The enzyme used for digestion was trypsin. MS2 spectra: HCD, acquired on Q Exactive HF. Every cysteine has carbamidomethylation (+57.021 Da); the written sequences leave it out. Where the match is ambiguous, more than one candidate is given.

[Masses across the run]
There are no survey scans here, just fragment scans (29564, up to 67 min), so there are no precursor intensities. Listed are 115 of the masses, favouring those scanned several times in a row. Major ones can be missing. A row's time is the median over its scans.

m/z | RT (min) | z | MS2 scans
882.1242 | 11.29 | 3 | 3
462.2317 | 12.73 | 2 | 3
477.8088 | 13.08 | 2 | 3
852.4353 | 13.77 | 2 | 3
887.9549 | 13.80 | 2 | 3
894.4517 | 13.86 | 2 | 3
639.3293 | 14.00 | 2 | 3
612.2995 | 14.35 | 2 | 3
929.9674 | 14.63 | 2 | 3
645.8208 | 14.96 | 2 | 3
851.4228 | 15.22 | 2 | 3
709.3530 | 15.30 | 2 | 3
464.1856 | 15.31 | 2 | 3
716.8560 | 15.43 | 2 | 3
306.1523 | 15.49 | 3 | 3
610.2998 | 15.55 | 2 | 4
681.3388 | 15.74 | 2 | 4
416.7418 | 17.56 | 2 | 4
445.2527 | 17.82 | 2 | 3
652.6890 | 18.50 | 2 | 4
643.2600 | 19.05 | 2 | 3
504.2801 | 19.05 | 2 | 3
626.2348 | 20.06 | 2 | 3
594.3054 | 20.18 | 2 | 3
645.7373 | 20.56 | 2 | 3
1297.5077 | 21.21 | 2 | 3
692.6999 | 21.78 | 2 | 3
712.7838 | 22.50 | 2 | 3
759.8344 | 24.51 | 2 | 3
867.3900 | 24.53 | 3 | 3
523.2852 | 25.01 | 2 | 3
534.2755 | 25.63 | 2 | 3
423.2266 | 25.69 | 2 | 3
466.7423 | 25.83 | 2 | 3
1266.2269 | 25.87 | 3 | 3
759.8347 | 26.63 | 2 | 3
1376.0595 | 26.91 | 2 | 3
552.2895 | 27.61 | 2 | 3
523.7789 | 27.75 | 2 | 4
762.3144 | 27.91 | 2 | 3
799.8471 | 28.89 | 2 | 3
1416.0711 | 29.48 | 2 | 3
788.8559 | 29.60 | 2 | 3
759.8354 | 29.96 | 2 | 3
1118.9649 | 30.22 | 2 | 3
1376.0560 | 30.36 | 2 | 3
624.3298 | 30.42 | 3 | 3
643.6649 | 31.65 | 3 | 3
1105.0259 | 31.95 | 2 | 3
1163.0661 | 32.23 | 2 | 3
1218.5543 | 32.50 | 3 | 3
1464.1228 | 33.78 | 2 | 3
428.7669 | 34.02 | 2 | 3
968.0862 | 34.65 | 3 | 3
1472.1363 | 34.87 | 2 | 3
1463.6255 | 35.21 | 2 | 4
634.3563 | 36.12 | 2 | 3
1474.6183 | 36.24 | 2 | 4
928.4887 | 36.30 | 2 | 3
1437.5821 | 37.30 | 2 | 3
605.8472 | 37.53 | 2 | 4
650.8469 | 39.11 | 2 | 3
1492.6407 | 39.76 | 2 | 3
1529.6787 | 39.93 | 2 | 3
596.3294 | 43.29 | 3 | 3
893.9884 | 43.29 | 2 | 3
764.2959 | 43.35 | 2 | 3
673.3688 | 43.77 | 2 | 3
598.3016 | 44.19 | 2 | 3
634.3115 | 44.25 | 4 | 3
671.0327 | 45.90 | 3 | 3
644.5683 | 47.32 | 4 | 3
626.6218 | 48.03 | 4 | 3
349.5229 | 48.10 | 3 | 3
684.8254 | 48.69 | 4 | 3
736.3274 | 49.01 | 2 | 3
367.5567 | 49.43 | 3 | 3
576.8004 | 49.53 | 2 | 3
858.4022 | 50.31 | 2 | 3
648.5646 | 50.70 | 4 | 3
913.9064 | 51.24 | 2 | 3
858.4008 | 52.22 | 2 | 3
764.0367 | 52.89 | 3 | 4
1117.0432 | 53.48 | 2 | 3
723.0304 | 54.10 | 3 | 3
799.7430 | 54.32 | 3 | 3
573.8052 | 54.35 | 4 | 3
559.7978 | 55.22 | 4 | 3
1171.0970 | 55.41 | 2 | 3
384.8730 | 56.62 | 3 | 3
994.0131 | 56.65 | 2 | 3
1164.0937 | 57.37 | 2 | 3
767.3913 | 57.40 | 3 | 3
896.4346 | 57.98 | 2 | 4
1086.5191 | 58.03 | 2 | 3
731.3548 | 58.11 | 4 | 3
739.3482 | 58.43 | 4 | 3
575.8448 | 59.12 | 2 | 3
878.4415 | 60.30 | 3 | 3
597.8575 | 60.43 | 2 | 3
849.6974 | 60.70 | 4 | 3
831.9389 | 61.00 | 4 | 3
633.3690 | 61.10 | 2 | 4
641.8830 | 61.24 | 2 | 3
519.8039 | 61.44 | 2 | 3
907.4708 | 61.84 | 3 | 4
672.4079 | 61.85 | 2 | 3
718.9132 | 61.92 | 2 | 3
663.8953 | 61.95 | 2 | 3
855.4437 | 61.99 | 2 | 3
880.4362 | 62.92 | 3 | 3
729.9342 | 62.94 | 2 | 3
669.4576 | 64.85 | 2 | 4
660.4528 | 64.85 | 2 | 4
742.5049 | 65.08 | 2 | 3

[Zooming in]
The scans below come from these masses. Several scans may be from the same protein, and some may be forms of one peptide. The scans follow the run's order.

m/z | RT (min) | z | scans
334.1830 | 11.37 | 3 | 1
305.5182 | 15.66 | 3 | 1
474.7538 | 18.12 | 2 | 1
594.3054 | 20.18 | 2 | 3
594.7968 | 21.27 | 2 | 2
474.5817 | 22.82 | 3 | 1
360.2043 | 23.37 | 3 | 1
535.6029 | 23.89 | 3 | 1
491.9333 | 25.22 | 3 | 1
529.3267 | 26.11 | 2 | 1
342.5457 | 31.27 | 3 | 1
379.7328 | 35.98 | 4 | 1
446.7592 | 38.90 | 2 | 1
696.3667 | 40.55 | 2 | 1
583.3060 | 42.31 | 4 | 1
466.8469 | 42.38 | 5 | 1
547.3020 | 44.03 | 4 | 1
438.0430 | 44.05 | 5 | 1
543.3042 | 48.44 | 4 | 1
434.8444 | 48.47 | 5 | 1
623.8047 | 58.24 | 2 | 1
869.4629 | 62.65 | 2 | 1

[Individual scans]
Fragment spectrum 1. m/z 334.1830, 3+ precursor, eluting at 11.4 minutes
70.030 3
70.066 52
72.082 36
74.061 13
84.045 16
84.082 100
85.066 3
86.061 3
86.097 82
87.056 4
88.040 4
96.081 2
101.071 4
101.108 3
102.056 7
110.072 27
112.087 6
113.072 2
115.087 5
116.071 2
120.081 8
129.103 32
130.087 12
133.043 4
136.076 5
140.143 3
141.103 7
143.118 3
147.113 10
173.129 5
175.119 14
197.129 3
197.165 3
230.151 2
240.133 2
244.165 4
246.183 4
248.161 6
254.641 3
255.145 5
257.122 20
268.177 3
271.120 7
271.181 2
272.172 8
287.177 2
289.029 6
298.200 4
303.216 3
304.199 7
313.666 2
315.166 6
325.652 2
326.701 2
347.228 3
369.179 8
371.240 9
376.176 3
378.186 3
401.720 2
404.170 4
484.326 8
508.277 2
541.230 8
Identified fragments:
imm K-NH3 84.082
imm L/I 86.097
imm V 72.082
y1-H2O+ 129.103
imm H 110.072
y1++ 74.061
y1-NH3+ 130.087
y1+ 147.113
b4+ 541.230
b6-H2O++ 369.179
b4++ 271.120
imm R-NH3 112.087
imm C(cam) 133.043
y2+ 246.183
b3+ 404.170
y3+ 347.228
a3+ 376.176
b6++ 378.186
imm K 101.108
Ranked matches:
- RSCHITVK, 0.95

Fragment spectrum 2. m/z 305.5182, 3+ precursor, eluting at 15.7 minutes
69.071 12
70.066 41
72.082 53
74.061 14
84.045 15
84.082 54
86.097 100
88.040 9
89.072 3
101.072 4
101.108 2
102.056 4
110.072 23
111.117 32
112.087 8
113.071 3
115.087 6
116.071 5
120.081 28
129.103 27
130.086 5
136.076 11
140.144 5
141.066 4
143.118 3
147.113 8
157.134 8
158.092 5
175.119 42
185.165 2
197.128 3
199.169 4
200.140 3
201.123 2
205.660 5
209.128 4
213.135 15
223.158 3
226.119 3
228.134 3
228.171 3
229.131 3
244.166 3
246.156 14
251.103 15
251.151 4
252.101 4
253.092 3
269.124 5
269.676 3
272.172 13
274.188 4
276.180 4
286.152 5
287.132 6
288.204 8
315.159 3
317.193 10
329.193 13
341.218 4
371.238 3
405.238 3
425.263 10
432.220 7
Identified fragments:
imm L/I 86.097
imm K-NH3 84.082
imm V 72.082
y1+ 175.119
y2+ 246.156
y3+ 317.193
imm D 88.040
imm R-NH3 112.087
y4+ 432.220
y1-NH3+ 158.092
b2+ 228.171
y2-NH3+ 229.131
imm K 101.108
Ranked matches:
- VKALADAAR, 0.98

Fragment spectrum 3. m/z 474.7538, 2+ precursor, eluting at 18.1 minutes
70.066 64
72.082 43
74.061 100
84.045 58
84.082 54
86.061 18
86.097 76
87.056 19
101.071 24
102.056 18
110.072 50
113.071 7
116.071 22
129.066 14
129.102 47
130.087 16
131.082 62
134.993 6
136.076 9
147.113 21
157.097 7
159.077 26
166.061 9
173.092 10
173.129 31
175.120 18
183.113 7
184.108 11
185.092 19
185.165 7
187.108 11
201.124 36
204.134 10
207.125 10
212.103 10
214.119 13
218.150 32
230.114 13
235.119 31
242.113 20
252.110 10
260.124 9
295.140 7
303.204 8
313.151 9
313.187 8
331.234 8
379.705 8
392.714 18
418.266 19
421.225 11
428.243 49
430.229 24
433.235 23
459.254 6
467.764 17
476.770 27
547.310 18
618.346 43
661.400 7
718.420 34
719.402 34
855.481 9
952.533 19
Identified fragments:
imm T 74.061
imm L/I 86.097
imm E-H2O 84.045
imm K-NH3 84.082
y1-H2O+ 129.102
y6+ 618.346
y2-NH3+ 201.124
y2+ 218.150
y9-H2O++ 430.229
a2+ 101.071
y1+ 147.113
internal GTT-H2O 242.113
y4+ 418.266
imm E 102.056
y5+ 547.310
y1-NH3+ 130.087
b2+ 129.066
b3+ 230.114
b3-H2O+ 212.103
internal GTT 260.124
b4-H2O+ 313.151
y3+ 331.234
Ranked matches:
- AGTTAESLAK, 0.99

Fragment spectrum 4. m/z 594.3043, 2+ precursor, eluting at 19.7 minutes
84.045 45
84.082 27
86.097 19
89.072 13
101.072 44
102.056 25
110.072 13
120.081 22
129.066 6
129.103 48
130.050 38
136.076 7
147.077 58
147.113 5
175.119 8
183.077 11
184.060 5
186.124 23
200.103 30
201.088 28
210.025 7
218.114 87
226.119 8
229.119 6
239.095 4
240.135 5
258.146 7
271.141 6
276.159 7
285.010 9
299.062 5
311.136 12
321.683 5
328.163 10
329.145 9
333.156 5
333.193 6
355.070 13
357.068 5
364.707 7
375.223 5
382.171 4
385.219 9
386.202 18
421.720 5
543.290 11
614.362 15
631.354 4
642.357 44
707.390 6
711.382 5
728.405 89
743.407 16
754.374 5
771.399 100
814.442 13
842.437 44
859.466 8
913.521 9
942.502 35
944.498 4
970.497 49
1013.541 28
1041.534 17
Identified fragments:
b7+ 771.399
y2+ 218.114
y1+ 147.077
b9+ 970.497
imm E-H2O 84.045
b8+ 842.437
b6+ 642.357
imm Q 101.072
y1-NH3+ 130.050
a9+ 942.502
y2-H2O+ 200.103
a10+ 1013.541
y2-NH3+ 201.088
imm E 102.056
b7++ 386.202
b10+ 1041.534
a7+ 743.407
a6+ 614.362
a8+ 814.442
b5+ 543.290
y3-H2O+ 328.163
b3+ 385.219
y3-NH3+ 329.145
internal ASV 258.146
y1-H2O+ 129.066
internal VE 229.119
internal AQA 271.141
b8++ 421.720
internal ASV-H2O 240.135
b7-NH3+ 754.374
b6++ 321.683
Ranked matches:
- RVEASVEAQAQ, 0.99

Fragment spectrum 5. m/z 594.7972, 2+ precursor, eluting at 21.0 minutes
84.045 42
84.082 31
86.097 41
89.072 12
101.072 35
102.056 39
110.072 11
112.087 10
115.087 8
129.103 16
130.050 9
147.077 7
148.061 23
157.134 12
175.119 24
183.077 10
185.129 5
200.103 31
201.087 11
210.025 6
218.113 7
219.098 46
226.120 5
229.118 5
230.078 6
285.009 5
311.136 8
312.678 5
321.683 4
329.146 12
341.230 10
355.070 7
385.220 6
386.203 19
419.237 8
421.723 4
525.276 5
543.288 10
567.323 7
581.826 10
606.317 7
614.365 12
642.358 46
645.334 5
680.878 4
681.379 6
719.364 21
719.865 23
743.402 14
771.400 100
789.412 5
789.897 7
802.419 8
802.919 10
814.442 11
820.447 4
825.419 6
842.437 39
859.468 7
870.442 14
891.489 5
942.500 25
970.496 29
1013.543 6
Against scan 4, this peptide measures about 0.99 Da heavier. Recurring here: that scan's b5+, b6+, b6++, b7+, b7++, b8+, b8++ and b9+. Shifted by that mass: scan 4's y1+ to 148.061, y2+ to 219.098.
Identified fragments:
b7+ 771.400
y2+ 219.098
b6+ 642.358
imm E-H2O 84.045
b8+ 842.437
imm E 102.056
imm Q 101.072
b9+ 970.496
a9+ 942.500
y1+ 148.061
b7++ 386.203
a7+ 743.402
y3-H2O+ 329.146
a6+ 614.365
y2-H2O+ 201.087
a8+ 814.442
b5+ 543.288
imm R-NH3 112.087
y1-H2O+ 130.050
b8-NH3+ 825.419
b3+ 385.220
b6-H2O++ 312.678
b5-H2O+ 525.276
b8++ 421.723
b6++ 321.683
Ranked matches:
- RVEASVEAQAQ[Deamidated], 0.98

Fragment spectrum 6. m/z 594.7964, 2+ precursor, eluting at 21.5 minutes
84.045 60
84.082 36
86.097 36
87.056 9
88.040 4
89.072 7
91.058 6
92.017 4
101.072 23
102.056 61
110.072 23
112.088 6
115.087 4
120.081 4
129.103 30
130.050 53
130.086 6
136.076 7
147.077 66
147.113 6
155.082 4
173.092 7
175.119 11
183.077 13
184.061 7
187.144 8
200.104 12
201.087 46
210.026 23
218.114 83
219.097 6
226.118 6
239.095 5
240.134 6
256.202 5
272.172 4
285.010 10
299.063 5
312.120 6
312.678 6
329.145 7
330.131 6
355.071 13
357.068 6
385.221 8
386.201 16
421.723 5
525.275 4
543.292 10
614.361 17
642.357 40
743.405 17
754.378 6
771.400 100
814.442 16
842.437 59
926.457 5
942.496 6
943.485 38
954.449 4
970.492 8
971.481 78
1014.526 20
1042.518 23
The same precursor as scan 5. A modification may sit on another residue here, which would move the fragments between the two sites. Recurring here: scan 5's b3+, b5+, b6+, b7+, b7++, b8+ and b8++.
Identified fragments:
b7+ 771.400
y2+ 218.114
b9+ 971.481
y1+ 147.077
imm E 102.056
imm E-H2O 84.045
b8+ 842.437
y1-NH3+ 130.050
y2-NH3+ 201.087
b6+ 642.357
a9+ 943.485
imm Q 101.072
b10+ 1042.518
a10+ 1014.526
a6+ 614.361
a7+ 743.405
a8+ 814.442
b7++ 386.201
y2-H2O+ 200.104
b5+ 543.292
b3+ 385.221
y3-H2O+ 329.145
imm R-NH3 112.088
y3-NH3+ 330.131
b7-NH3+ 754.378
b6-H2O++ 312.678
b8++ 421.723
b9-NH3+ 954.449
b5-H2O+ 525.275
Ranked matches:
- RVEASVEAQ[Deamidated]AQ, 0.99

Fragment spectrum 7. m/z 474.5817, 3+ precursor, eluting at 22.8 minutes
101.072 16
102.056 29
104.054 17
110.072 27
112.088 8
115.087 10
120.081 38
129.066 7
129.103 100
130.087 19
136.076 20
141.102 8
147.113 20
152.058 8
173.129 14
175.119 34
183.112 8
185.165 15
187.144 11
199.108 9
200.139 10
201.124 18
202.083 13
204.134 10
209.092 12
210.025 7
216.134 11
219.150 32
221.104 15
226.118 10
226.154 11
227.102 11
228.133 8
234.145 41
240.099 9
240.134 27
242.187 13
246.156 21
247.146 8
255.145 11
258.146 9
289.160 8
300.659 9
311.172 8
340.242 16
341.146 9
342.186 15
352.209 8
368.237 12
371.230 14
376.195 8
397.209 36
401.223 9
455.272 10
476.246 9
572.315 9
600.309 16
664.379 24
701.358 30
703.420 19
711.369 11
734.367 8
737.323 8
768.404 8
Identified fragments:
y1-H2O+ 129.103
y2+ 234.145
y3+ 397.209
imm E 102.056
y1+ 147.113
imm Y 136.076
y1-NH3+ 130.087
b3+ 371.230
b2+ 242.187
b6+ 711.369
y2-H2O+ 216.134
y3++ 199.108
Ranked matches:
- LKEPENSNIYSK, 0.99

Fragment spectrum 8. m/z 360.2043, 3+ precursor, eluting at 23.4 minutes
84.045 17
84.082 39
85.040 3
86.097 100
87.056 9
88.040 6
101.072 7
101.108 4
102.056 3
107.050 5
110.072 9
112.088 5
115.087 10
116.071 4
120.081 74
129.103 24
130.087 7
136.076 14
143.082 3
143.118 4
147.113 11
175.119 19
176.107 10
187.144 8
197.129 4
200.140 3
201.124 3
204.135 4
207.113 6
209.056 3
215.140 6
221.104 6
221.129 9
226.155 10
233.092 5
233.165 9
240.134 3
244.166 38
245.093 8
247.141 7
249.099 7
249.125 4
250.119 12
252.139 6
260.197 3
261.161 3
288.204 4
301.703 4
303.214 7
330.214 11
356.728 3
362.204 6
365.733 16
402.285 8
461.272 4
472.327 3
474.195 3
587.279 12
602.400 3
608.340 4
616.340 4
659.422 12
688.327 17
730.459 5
Identified fragments:
imm L/I 86.097
imm K-NH3 84.082
y1+ 175.119
y7++ 365.733
imm Y 136.076
y6+ 659.422
a2+ 250.119
y6++ 330.214
a1+ 87.056
y3+ 402.285
y2+ 303.214
y7+ 730.459
imm R-NH3 112.088
y5++ 301.703
imm K 101.108
y5+ 602.400
y7-H2O++ 356.728
Ranked matches:
- NYAAGSLVKR, 0.99

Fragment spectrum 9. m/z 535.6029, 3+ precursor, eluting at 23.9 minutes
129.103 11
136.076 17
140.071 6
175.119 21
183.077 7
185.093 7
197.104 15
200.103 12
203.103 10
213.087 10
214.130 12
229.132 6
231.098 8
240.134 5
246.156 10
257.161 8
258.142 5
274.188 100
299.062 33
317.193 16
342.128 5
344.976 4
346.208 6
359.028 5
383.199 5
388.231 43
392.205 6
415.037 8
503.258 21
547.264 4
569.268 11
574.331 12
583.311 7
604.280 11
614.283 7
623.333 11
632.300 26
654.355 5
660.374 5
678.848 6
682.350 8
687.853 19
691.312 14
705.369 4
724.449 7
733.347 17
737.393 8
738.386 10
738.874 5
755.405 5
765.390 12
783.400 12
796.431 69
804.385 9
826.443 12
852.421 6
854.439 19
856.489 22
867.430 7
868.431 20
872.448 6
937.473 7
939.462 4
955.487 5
Identified fragments:
y4+ 388.231
y6+ 632.300
y5+ 503.258
y1+ 175.119
y13++ 687.853
b8-H2O+ 854.439
y7+ 733.347
y3+ 317.193
b7-H2O+ 783.400
b5-H2O+ 569.268
y12++ 623.333
b2-H2O+ 213.087
a2+ 203.103
y2+ 246.156
y8+ 804.385
b6-H2O+ 682.350
b2+ 231.098
y13-H2O++ 678.848
b7-H2O++ 392.205
y2-NH3+ 229.132
b8+ 872.448
b3-H2O+ 342.128
b9-H2O+ 955.487
Ranked matches:
- ETEARLTATEDAAAR, 0.99

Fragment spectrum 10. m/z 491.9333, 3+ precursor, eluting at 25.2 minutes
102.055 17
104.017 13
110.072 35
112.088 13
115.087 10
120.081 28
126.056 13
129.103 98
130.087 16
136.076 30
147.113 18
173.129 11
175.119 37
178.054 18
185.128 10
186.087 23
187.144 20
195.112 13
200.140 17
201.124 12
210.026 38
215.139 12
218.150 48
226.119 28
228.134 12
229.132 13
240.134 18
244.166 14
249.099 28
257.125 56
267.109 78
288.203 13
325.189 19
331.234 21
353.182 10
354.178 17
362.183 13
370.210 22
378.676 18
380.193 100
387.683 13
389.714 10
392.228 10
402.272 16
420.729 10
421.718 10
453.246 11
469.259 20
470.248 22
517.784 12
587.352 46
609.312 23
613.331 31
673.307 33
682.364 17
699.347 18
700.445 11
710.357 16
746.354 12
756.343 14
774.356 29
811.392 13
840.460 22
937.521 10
Identified fragments:
y1-H2O+ 129.103
internal NAA 257.125
y2+ 218.150
y6+ 587.352
b6+ 673.307
b7+ 774.356
b6-CH4SO+ 609.312
internal LNAA 370.210
y3+ 331.234
b7-H2O++ 378.676
y1+ 147.113
y2-H2O+ 200.140
y1-NH3+ 130.087
b7-CH4SO+ 710.357
y4+ 402.272
b7-H2O+ 756.343
b7++ 387.683
imm R-NH3 112.088
y2-NH3+ 201.124
y7+ 700.445
Ranked matches:
- AM[Oxidation]RPSNTLNAAIAK, 0.99

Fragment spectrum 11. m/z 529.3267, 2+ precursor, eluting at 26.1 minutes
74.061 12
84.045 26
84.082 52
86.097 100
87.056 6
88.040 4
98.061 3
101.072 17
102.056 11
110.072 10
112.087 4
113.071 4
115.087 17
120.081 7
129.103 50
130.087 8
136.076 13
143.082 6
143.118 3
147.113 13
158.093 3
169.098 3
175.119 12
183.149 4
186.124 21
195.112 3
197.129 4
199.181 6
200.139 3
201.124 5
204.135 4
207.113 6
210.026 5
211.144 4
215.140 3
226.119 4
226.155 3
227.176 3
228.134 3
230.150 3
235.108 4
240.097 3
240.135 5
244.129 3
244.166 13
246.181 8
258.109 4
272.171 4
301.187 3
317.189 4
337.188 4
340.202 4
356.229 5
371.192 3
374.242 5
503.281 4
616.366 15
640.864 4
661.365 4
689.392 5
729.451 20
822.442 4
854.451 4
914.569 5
Identified fragments:
imm L/I 86.097
imm K-NH3 84.082
y1-H2O+ 129.103
imm E-H2O 84.045
y6+ 729.451
imm Q 101.072
a2+ 115.087
y5+ 616.366
y1+ 147.113
imm E 102.056
y2+ 246.181
y1-NH3+ 130.087
b2+ 143.082
y3-H2O+ 356.229
y8+ 914.569
y3+ 374.242
y4+ 503.281
internal LEQ 371.192
Ranked matches:
- AAGKLLEQVK with an M+1 precursor, 0.99

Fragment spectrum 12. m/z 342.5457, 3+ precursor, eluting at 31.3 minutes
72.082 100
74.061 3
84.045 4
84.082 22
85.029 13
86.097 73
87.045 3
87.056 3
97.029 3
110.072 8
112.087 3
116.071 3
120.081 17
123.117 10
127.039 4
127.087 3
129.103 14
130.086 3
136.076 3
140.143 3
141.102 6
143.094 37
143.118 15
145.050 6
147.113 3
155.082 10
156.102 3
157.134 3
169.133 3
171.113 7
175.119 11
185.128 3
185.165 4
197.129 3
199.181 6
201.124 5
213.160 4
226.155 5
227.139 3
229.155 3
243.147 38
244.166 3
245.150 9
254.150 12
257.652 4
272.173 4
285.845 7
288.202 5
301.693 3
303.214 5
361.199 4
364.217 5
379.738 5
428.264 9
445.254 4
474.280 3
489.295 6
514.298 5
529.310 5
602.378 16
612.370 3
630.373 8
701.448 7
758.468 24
Identified fragments:
imm V 72.082
imm L/I 86.097
y6+ 758.468
imm K-NH3 84.082
y4+ 602.378
a2+ 143.118
y1-H2O+ 129.103
internal PGV 254.150
internal PG 155.082
y7++ 428.264
y3++ 245.150
b2+ 171.113
y7+++ 285.845
y5+ 701.448
y3+ 489.295
y6++ 379.738
y2+ 303.214
internal VI-CO 185.165
internal VI 213.160
y1+ 147.113
internal PG-CO 127.087
y4++ 301.693
y1-NH3+ 130.086
y1++ 74.061
imm R-NH3 112.087
Ranked matches:
- VAPGVIWRK, 0.99

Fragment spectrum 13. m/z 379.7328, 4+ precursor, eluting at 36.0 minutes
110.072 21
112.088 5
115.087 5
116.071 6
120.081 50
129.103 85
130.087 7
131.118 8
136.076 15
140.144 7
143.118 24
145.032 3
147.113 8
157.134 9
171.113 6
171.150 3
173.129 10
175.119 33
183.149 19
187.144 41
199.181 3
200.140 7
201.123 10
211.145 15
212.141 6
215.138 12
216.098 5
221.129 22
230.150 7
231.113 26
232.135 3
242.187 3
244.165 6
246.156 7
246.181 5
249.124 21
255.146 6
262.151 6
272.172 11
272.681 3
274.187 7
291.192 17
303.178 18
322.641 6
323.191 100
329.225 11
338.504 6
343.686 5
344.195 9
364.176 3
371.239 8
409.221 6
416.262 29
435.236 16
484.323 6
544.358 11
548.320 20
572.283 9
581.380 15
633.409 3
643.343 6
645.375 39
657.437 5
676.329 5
Identified fragments:
a2+ 187.144
y1+ 175.119
y4+ 416.262
y3+ 303.178
b2+ 215.138
y5+ 544.358
y6++ 329.225
y2+ 246.156
y6+ 657.437
imm R-NH3 112.088
y5++ 272.681
Ranked matches:
- TLTKQGLDIKLGAR with an M+2 precursor, 0.98

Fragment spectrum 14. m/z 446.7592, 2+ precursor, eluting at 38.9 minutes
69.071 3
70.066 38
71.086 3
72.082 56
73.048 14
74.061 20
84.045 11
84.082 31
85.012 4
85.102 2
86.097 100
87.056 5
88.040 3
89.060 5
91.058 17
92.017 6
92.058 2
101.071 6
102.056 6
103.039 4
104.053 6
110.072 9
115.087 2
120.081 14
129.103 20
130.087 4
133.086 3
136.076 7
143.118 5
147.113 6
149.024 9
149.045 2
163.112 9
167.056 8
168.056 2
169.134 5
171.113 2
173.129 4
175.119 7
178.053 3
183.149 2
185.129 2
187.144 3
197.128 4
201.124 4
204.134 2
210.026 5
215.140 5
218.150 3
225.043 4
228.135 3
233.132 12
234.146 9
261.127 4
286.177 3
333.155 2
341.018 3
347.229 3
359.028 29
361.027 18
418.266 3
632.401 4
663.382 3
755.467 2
Identified fragments:
imm L/I 86.097
imm K-NH3 84.082
imm T 74.061
y1-H2O+ 129.103
a2+ 233.132
y2+ 234.146
imm M 104.053
y1+ 147.113
b2+ 261.127
b2-CH4SO+ 197.128
y1-NH3+ 130.087
y6+ 632.401
y4-NH3++ 201.124
y4+ 418.266
internal TIA 286.177
y3+ 347.229
Ranked matches:
- M[Oxidation]LTIALSK, 0.99

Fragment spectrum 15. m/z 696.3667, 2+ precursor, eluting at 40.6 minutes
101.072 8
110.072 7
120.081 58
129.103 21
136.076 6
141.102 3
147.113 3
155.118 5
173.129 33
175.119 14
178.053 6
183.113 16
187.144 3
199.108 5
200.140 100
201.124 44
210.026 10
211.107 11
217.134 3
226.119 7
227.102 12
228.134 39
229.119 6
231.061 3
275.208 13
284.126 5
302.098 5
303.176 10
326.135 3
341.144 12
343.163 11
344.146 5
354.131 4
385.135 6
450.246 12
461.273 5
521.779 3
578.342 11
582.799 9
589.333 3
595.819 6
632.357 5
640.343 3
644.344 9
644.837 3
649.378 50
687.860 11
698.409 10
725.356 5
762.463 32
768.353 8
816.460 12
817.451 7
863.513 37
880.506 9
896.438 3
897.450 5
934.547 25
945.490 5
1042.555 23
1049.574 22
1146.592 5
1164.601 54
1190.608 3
Identified fragments:
a2+ 200.140
imm F 120.081
y10+ 1164.601
y5+ 649.378
internal LD-CO 201.124
b2+ 228.134
y7+ 863.513
y6+ 762.463
y8+ 934.547
y9+ 1049.574
y1+ 175.119
y3+ 450.246
b3+ 343.163
parent-NH3++ 687.860
y4+ 578.342
b2-NH3+ 211.107
y2+ 303.176
y10++ 582.799
imm Q 101.072
internal LD 229.119
internal DDA 302.098
internal LDD 344.146
y10-H2O+ 1146.592
y5-NH3+ 632.357
b3-NH3+ 326.135
internal DD 231.061
Ranked matches:
- NLDDATIAKFQR, 0.99

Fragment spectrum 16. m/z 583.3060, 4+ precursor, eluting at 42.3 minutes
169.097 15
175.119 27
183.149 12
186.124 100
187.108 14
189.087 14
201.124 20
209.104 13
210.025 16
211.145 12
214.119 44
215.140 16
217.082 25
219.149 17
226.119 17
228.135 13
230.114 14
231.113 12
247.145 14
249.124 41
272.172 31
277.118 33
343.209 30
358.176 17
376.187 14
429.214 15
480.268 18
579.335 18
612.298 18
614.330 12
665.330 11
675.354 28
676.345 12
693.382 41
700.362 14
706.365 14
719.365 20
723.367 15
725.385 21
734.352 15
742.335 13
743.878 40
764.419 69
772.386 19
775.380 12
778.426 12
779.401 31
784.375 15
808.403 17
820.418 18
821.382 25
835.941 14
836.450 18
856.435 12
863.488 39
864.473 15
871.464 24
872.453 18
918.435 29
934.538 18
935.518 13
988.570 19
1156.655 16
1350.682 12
Identified fragments:
y7+ 764.419
y6+ 693.382
y8+ 863.488
y2+ 272.172
y3+ 343.209
y1+ 175.119
y20+++ 725.385
b21+++ 719.365
y14++ 772.386
y4+ 480.268
y9+ 934.538
y5+ 579.335
internal VEF-H2O 358.176
internal VEF 376.187
y6-NH3+ 676.345
b15-NH3++ 775.380
Ranked matches:
- GVEFVALAHNDDKAVANVHAPR, 0.99

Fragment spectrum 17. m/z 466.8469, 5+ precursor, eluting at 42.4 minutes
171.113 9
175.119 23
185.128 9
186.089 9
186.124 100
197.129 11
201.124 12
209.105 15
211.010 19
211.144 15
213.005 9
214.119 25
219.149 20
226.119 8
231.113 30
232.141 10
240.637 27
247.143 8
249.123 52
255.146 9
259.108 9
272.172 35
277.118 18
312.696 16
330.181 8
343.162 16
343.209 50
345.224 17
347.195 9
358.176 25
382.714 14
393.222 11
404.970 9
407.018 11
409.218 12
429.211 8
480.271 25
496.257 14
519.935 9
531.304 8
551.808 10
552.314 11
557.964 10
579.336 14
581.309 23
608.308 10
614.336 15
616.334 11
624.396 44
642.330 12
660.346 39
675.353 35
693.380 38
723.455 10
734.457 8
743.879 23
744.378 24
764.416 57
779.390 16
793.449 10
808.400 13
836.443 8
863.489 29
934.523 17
Same neutral mass as scan 16, at another charge and at about the same time. The peaks in common include scan 16's y2+, y3+, y4+, y5+, y6+, y7+, y8+ and y9+.
Identified fragments:
y7+ 764.416
y3+ 343.209
y6+ 693.380
y2+ 272.172
y8+ 863.489
y4++ 240.637
y4+ 480.271
y1+ 175.119
y9+ 934.523
y7++ 382.714
y5+ 579.336
y11+++ 393.222
y6++ 347.195
y2-NH3+ 255.146
Ranked matches:
- GVEFVALAHNDDKAVANVHAPR, 0.90

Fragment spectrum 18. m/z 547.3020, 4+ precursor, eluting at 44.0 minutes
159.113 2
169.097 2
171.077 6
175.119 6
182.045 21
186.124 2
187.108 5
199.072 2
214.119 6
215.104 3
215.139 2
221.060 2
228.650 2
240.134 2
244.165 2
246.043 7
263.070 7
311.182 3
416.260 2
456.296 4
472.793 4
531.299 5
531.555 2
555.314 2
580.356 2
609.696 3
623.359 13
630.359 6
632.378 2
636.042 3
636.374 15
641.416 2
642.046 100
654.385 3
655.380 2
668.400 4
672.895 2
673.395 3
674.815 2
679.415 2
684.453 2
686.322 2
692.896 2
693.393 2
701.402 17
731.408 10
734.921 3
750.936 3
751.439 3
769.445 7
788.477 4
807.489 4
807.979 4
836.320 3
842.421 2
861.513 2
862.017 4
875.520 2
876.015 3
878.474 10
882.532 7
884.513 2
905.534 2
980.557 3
Identified fragments:
y18+++ 642.046
y13++ 701.402
y11++ 623.359
b2+ 263.070
y1+ 175.119
internal VS 187.108
parent-CH4SO++++ 531.299
y4+ 456.296
y8++ 472.793
y7+ 788.477
y17+++ 609.696
internal VD 215.104
y14++ iso1 751.439
internal PGR 311.182
y12++ iso1 673.395
y14++ 750.936
y6+ 641.416
b6+ 686.322
b2-CH4SO+ 199.072
y12++ 672.895
internal PGRLVG 580.356
internal PA 169.097
y17-NH3++ 905.534
b8+ 842.421
internal GK 186.124
y13-NH3++ iso1 693.393
parent-CH4SO++++ iso1 531.555
y4++ 228.650
y13-NH3++ 692.896
internal VS-CO 159.113
Ranked matches:
- DM[Oxidation]PGRLVGVSVDRFGKPALR, 0.99

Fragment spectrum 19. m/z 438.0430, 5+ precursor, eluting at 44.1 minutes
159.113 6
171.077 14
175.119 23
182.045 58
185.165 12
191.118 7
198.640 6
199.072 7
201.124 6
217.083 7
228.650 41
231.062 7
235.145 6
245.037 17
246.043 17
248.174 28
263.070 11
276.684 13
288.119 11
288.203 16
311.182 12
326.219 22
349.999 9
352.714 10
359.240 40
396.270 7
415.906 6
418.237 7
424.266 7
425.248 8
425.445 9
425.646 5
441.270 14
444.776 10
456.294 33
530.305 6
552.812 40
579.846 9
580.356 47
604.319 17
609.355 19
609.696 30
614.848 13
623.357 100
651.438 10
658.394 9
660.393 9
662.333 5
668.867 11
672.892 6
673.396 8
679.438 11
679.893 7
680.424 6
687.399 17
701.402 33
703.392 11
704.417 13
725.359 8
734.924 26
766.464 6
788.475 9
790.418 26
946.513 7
The same neutral mass as scan 18, at another charge and at about the same time. Shared peaks include that scan's y1+, y4+, y4++, y7+, y11++, y12++, y13++ and y17+++.
Identified fragments:
y11++ 623.357
internal PGRLVG 580.356
y4++ 228.650
y3+ 359.240
y4+ 456.294
y13++ 701.402
y17+++ 609.696
y1+ 175.119
y2+ 288.203
y11-NH3++ 614.848
internal PGR 311.182
b2+ 263.070
y7+ 788.475
y10++ 579.846
y12++ iso1 673.396
internal PGRL 424.266
b2-CH4SO+ 199.072
y9++ 530.305
y11+++ 415.906
y12++ 672.892
Ranked matches:
- DM[Oxidation]PGRLVGVSVDRFGKPALR, 0.99

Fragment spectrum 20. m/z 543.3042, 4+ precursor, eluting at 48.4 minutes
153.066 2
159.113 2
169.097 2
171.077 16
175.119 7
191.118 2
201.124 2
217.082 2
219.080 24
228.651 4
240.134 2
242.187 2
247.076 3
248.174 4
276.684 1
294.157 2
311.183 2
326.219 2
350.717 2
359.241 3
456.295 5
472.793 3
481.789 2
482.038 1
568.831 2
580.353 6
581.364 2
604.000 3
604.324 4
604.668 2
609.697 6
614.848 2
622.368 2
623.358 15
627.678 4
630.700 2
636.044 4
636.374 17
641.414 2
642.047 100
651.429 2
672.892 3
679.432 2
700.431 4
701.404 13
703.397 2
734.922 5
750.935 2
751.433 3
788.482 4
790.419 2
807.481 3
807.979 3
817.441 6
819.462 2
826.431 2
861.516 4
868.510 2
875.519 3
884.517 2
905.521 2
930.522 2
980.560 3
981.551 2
Against scan 19, this peptide measures about 15.99 Da lighter. The peaks in common include that scan's y3+, y4+, y4++, y7+, y11++, y12++, y13++ and y17+++. Shifted by that mass: scan 19's b2+ to 247.076.
Identified fragments:
y18+++ 642.047
a2+ 219.080
y11++ 623.358
y13++ 701.404
y1+ 175.119
y17+++ 609.697
y4+ 456.295
y4++ 228.651
y7+ 788.482
y15++ iso1 807.979
b2+ 247.076
y3+ 359.241
y8++ 472.793
y12++ 672.892
y15++ 807.481
internal PGR 311.183
y6+ 641.414
internal PA 169.097
y17-NH3++ 905.521
y18++++ 481.789
b8+ 826.431
y14++ 750.935
y11-NH3++ 614.848
y18++++ iso1 482.038
Ranked matches:
- DMPGRLVGVSVDRFGKPALR, 0.99

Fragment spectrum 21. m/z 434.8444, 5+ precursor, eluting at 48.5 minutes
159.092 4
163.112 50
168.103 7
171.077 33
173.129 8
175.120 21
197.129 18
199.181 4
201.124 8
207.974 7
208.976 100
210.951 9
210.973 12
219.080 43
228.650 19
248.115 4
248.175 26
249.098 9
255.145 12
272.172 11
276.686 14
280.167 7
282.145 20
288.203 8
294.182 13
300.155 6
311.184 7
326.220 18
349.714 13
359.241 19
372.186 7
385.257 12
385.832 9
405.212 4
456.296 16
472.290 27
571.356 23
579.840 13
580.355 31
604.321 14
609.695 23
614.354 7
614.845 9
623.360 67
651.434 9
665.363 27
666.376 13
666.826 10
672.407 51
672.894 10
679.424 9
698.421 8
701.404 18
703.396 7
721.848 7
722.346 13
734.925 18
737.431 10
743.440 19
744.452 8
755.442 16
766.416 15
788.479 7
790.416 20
The same neutral mass as scan 20, in a different charge state and at about the same time. Recurring here: scan 20's y3+, y4+, y4++, y7+, y11++, y12++, y13++ and y17+++.
Identified fragments:
y11++ 623.360
a2+ 219.080
internal PGRLVG 580.355
y17+++ 609.695
y1+ 175.120
y4++ 228.650
y3+ 359.241
y13++ 701.404
y4+ 456.296
y10++ 579.840
y12++ 672.894
y11-NH3++ 614.845
y2+ 288.203
y7+ 788.479
y11-H2O++ 614.354
internal PGR 311.184
Ranked matches:
- DMPGRLVGVSVDRFGKPALR, 0.99

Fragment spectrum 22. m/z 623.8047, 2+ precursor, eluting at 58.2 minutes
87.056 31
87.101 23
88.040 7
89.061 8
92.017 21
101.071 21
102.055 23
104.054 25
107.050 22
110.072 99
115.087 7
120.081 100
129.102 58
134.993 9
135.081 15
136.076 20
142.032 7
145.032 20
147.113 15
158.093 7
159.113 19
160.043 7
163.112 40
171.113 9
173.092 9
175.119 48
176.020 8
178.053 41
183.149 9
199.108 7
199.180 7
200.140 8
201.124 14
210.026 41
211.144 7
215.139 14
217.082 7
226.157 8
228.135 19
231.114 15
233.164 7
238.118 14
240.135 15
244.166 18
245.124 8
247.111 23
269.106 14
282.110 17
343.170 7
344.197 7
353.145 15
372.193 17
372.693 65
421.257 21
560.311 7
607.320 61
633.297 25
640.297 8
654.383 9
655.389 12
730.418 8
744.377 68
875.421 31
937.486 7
Identified fragments:
imm F 120.081
imm H 110.072
y6+ 744.377
y6++ 372.693
y5+ 607.320
y1+ 175.119
y7+ 875.421
imm M 104.054
imm Q 101.071
y3+ 421.257
b3+ 372.193
a2+ 231.114
internal MH 269.106
b5+ 640.297
a3+ 344.197
imm D 88.040
y1-NH3+ 158.093
Ranked matches:
- [Gln->pyro-Glu]-QFIMHADFVR, 0.98

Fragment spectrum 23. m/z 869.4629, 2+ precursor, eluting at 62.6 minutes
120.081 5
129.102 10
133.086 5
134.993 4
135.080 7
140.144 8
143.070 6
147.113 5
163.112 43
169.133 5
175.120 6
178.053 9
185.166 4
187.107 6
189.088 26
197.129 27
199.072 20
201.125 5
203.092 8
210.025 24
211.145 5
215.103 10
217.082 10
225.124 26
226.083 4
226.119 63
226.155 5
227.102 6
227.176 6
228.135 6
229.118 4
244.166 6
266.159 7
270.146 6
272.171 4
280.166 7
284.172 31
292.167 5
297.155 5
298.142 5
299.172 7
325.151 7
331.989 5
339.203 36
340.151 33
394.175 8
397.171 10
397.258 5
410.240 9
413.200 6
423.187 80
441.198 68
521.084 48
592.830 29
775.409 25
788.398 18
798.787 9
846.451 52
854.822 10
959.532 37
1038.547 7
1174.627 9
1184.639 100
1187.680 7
Identified fragments:
y10+ 1184.639
b4-H2O+ 423.187
b4+ 441.198
internal PQ 226.119
y7+ 846.451
y8+ 959.532
internal LPQ 339.203
b3+ 340.151
y2+ 284.172
y10++ 592.830
a2+ 197.129
b2+ 225.124
internal DT-CO 189.088
y6+ 775.409
internal DT-H2O 199.072
y1-H2O+ 129.102
internal DT 217.082
internal PQIA 410.240
y2-H2O+ 266.159
a4+ 413.200
y3+ 397.258
y1+ 147.113
internal LP 211.145
internal ID-CO 201.125
internal ID 229.118
Ranked matches:
- [Gln->pyro-Glu]-QIDTLPQIASQYLHK, 0.99

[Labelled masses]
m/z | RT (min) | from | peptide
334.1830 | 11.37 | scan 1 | RSCHITVK
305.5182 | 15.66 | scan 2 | VKALADAAR
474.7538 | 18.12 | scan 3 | AGTTAESLAK
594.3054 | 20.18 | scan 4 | RVEASVEAQAQ
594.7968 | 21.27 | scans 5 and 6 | RVEASVEAQ[Deamidated]AQ
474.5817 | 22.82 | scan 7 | LKEPENSNIYSK
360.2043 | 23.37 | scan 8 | NYAAGSLVKR
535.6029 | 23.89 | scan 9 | ETEARLTATEDAAAR
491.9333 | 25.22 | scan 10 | AM[Oxidation]RPSNTLNAAIAK
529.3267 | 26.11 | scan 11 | AAGKLLEQVK with an M+1 precursor
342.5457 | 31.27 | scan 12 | VAPGVIWRK
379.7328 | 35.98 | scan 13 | TLTKQGLDIKLGAR with an M+2 precursor
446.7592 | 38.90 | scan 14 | M[Oxidation]LTIALSK
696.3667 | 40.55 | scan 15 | NLDDATIAKFQR
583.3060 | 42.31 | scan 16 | GVEFVALAHNDDKAVANVHAPR
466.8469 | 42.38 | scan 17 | GVEFVALAHNDDKAVANVHAPR
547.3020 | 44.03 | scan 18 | DM[Oxidation]PGRLVGVSVDRFGKPALR
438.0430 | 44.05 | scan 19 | DM[Oxidation]PGRLVGVSVDRFGKPALR
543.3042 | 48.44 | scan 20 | DMPGRLVGVSVDRFGKPALR
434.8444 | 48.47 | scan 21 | DMPGRLVGVSVDRFGKPALR
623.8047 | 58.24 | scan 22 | [Gln->pyro-Glu]-QFIMHADFVR
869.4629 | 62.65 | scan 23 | [Gln->pyro-Glu]-QIDTLPQIASQYLHK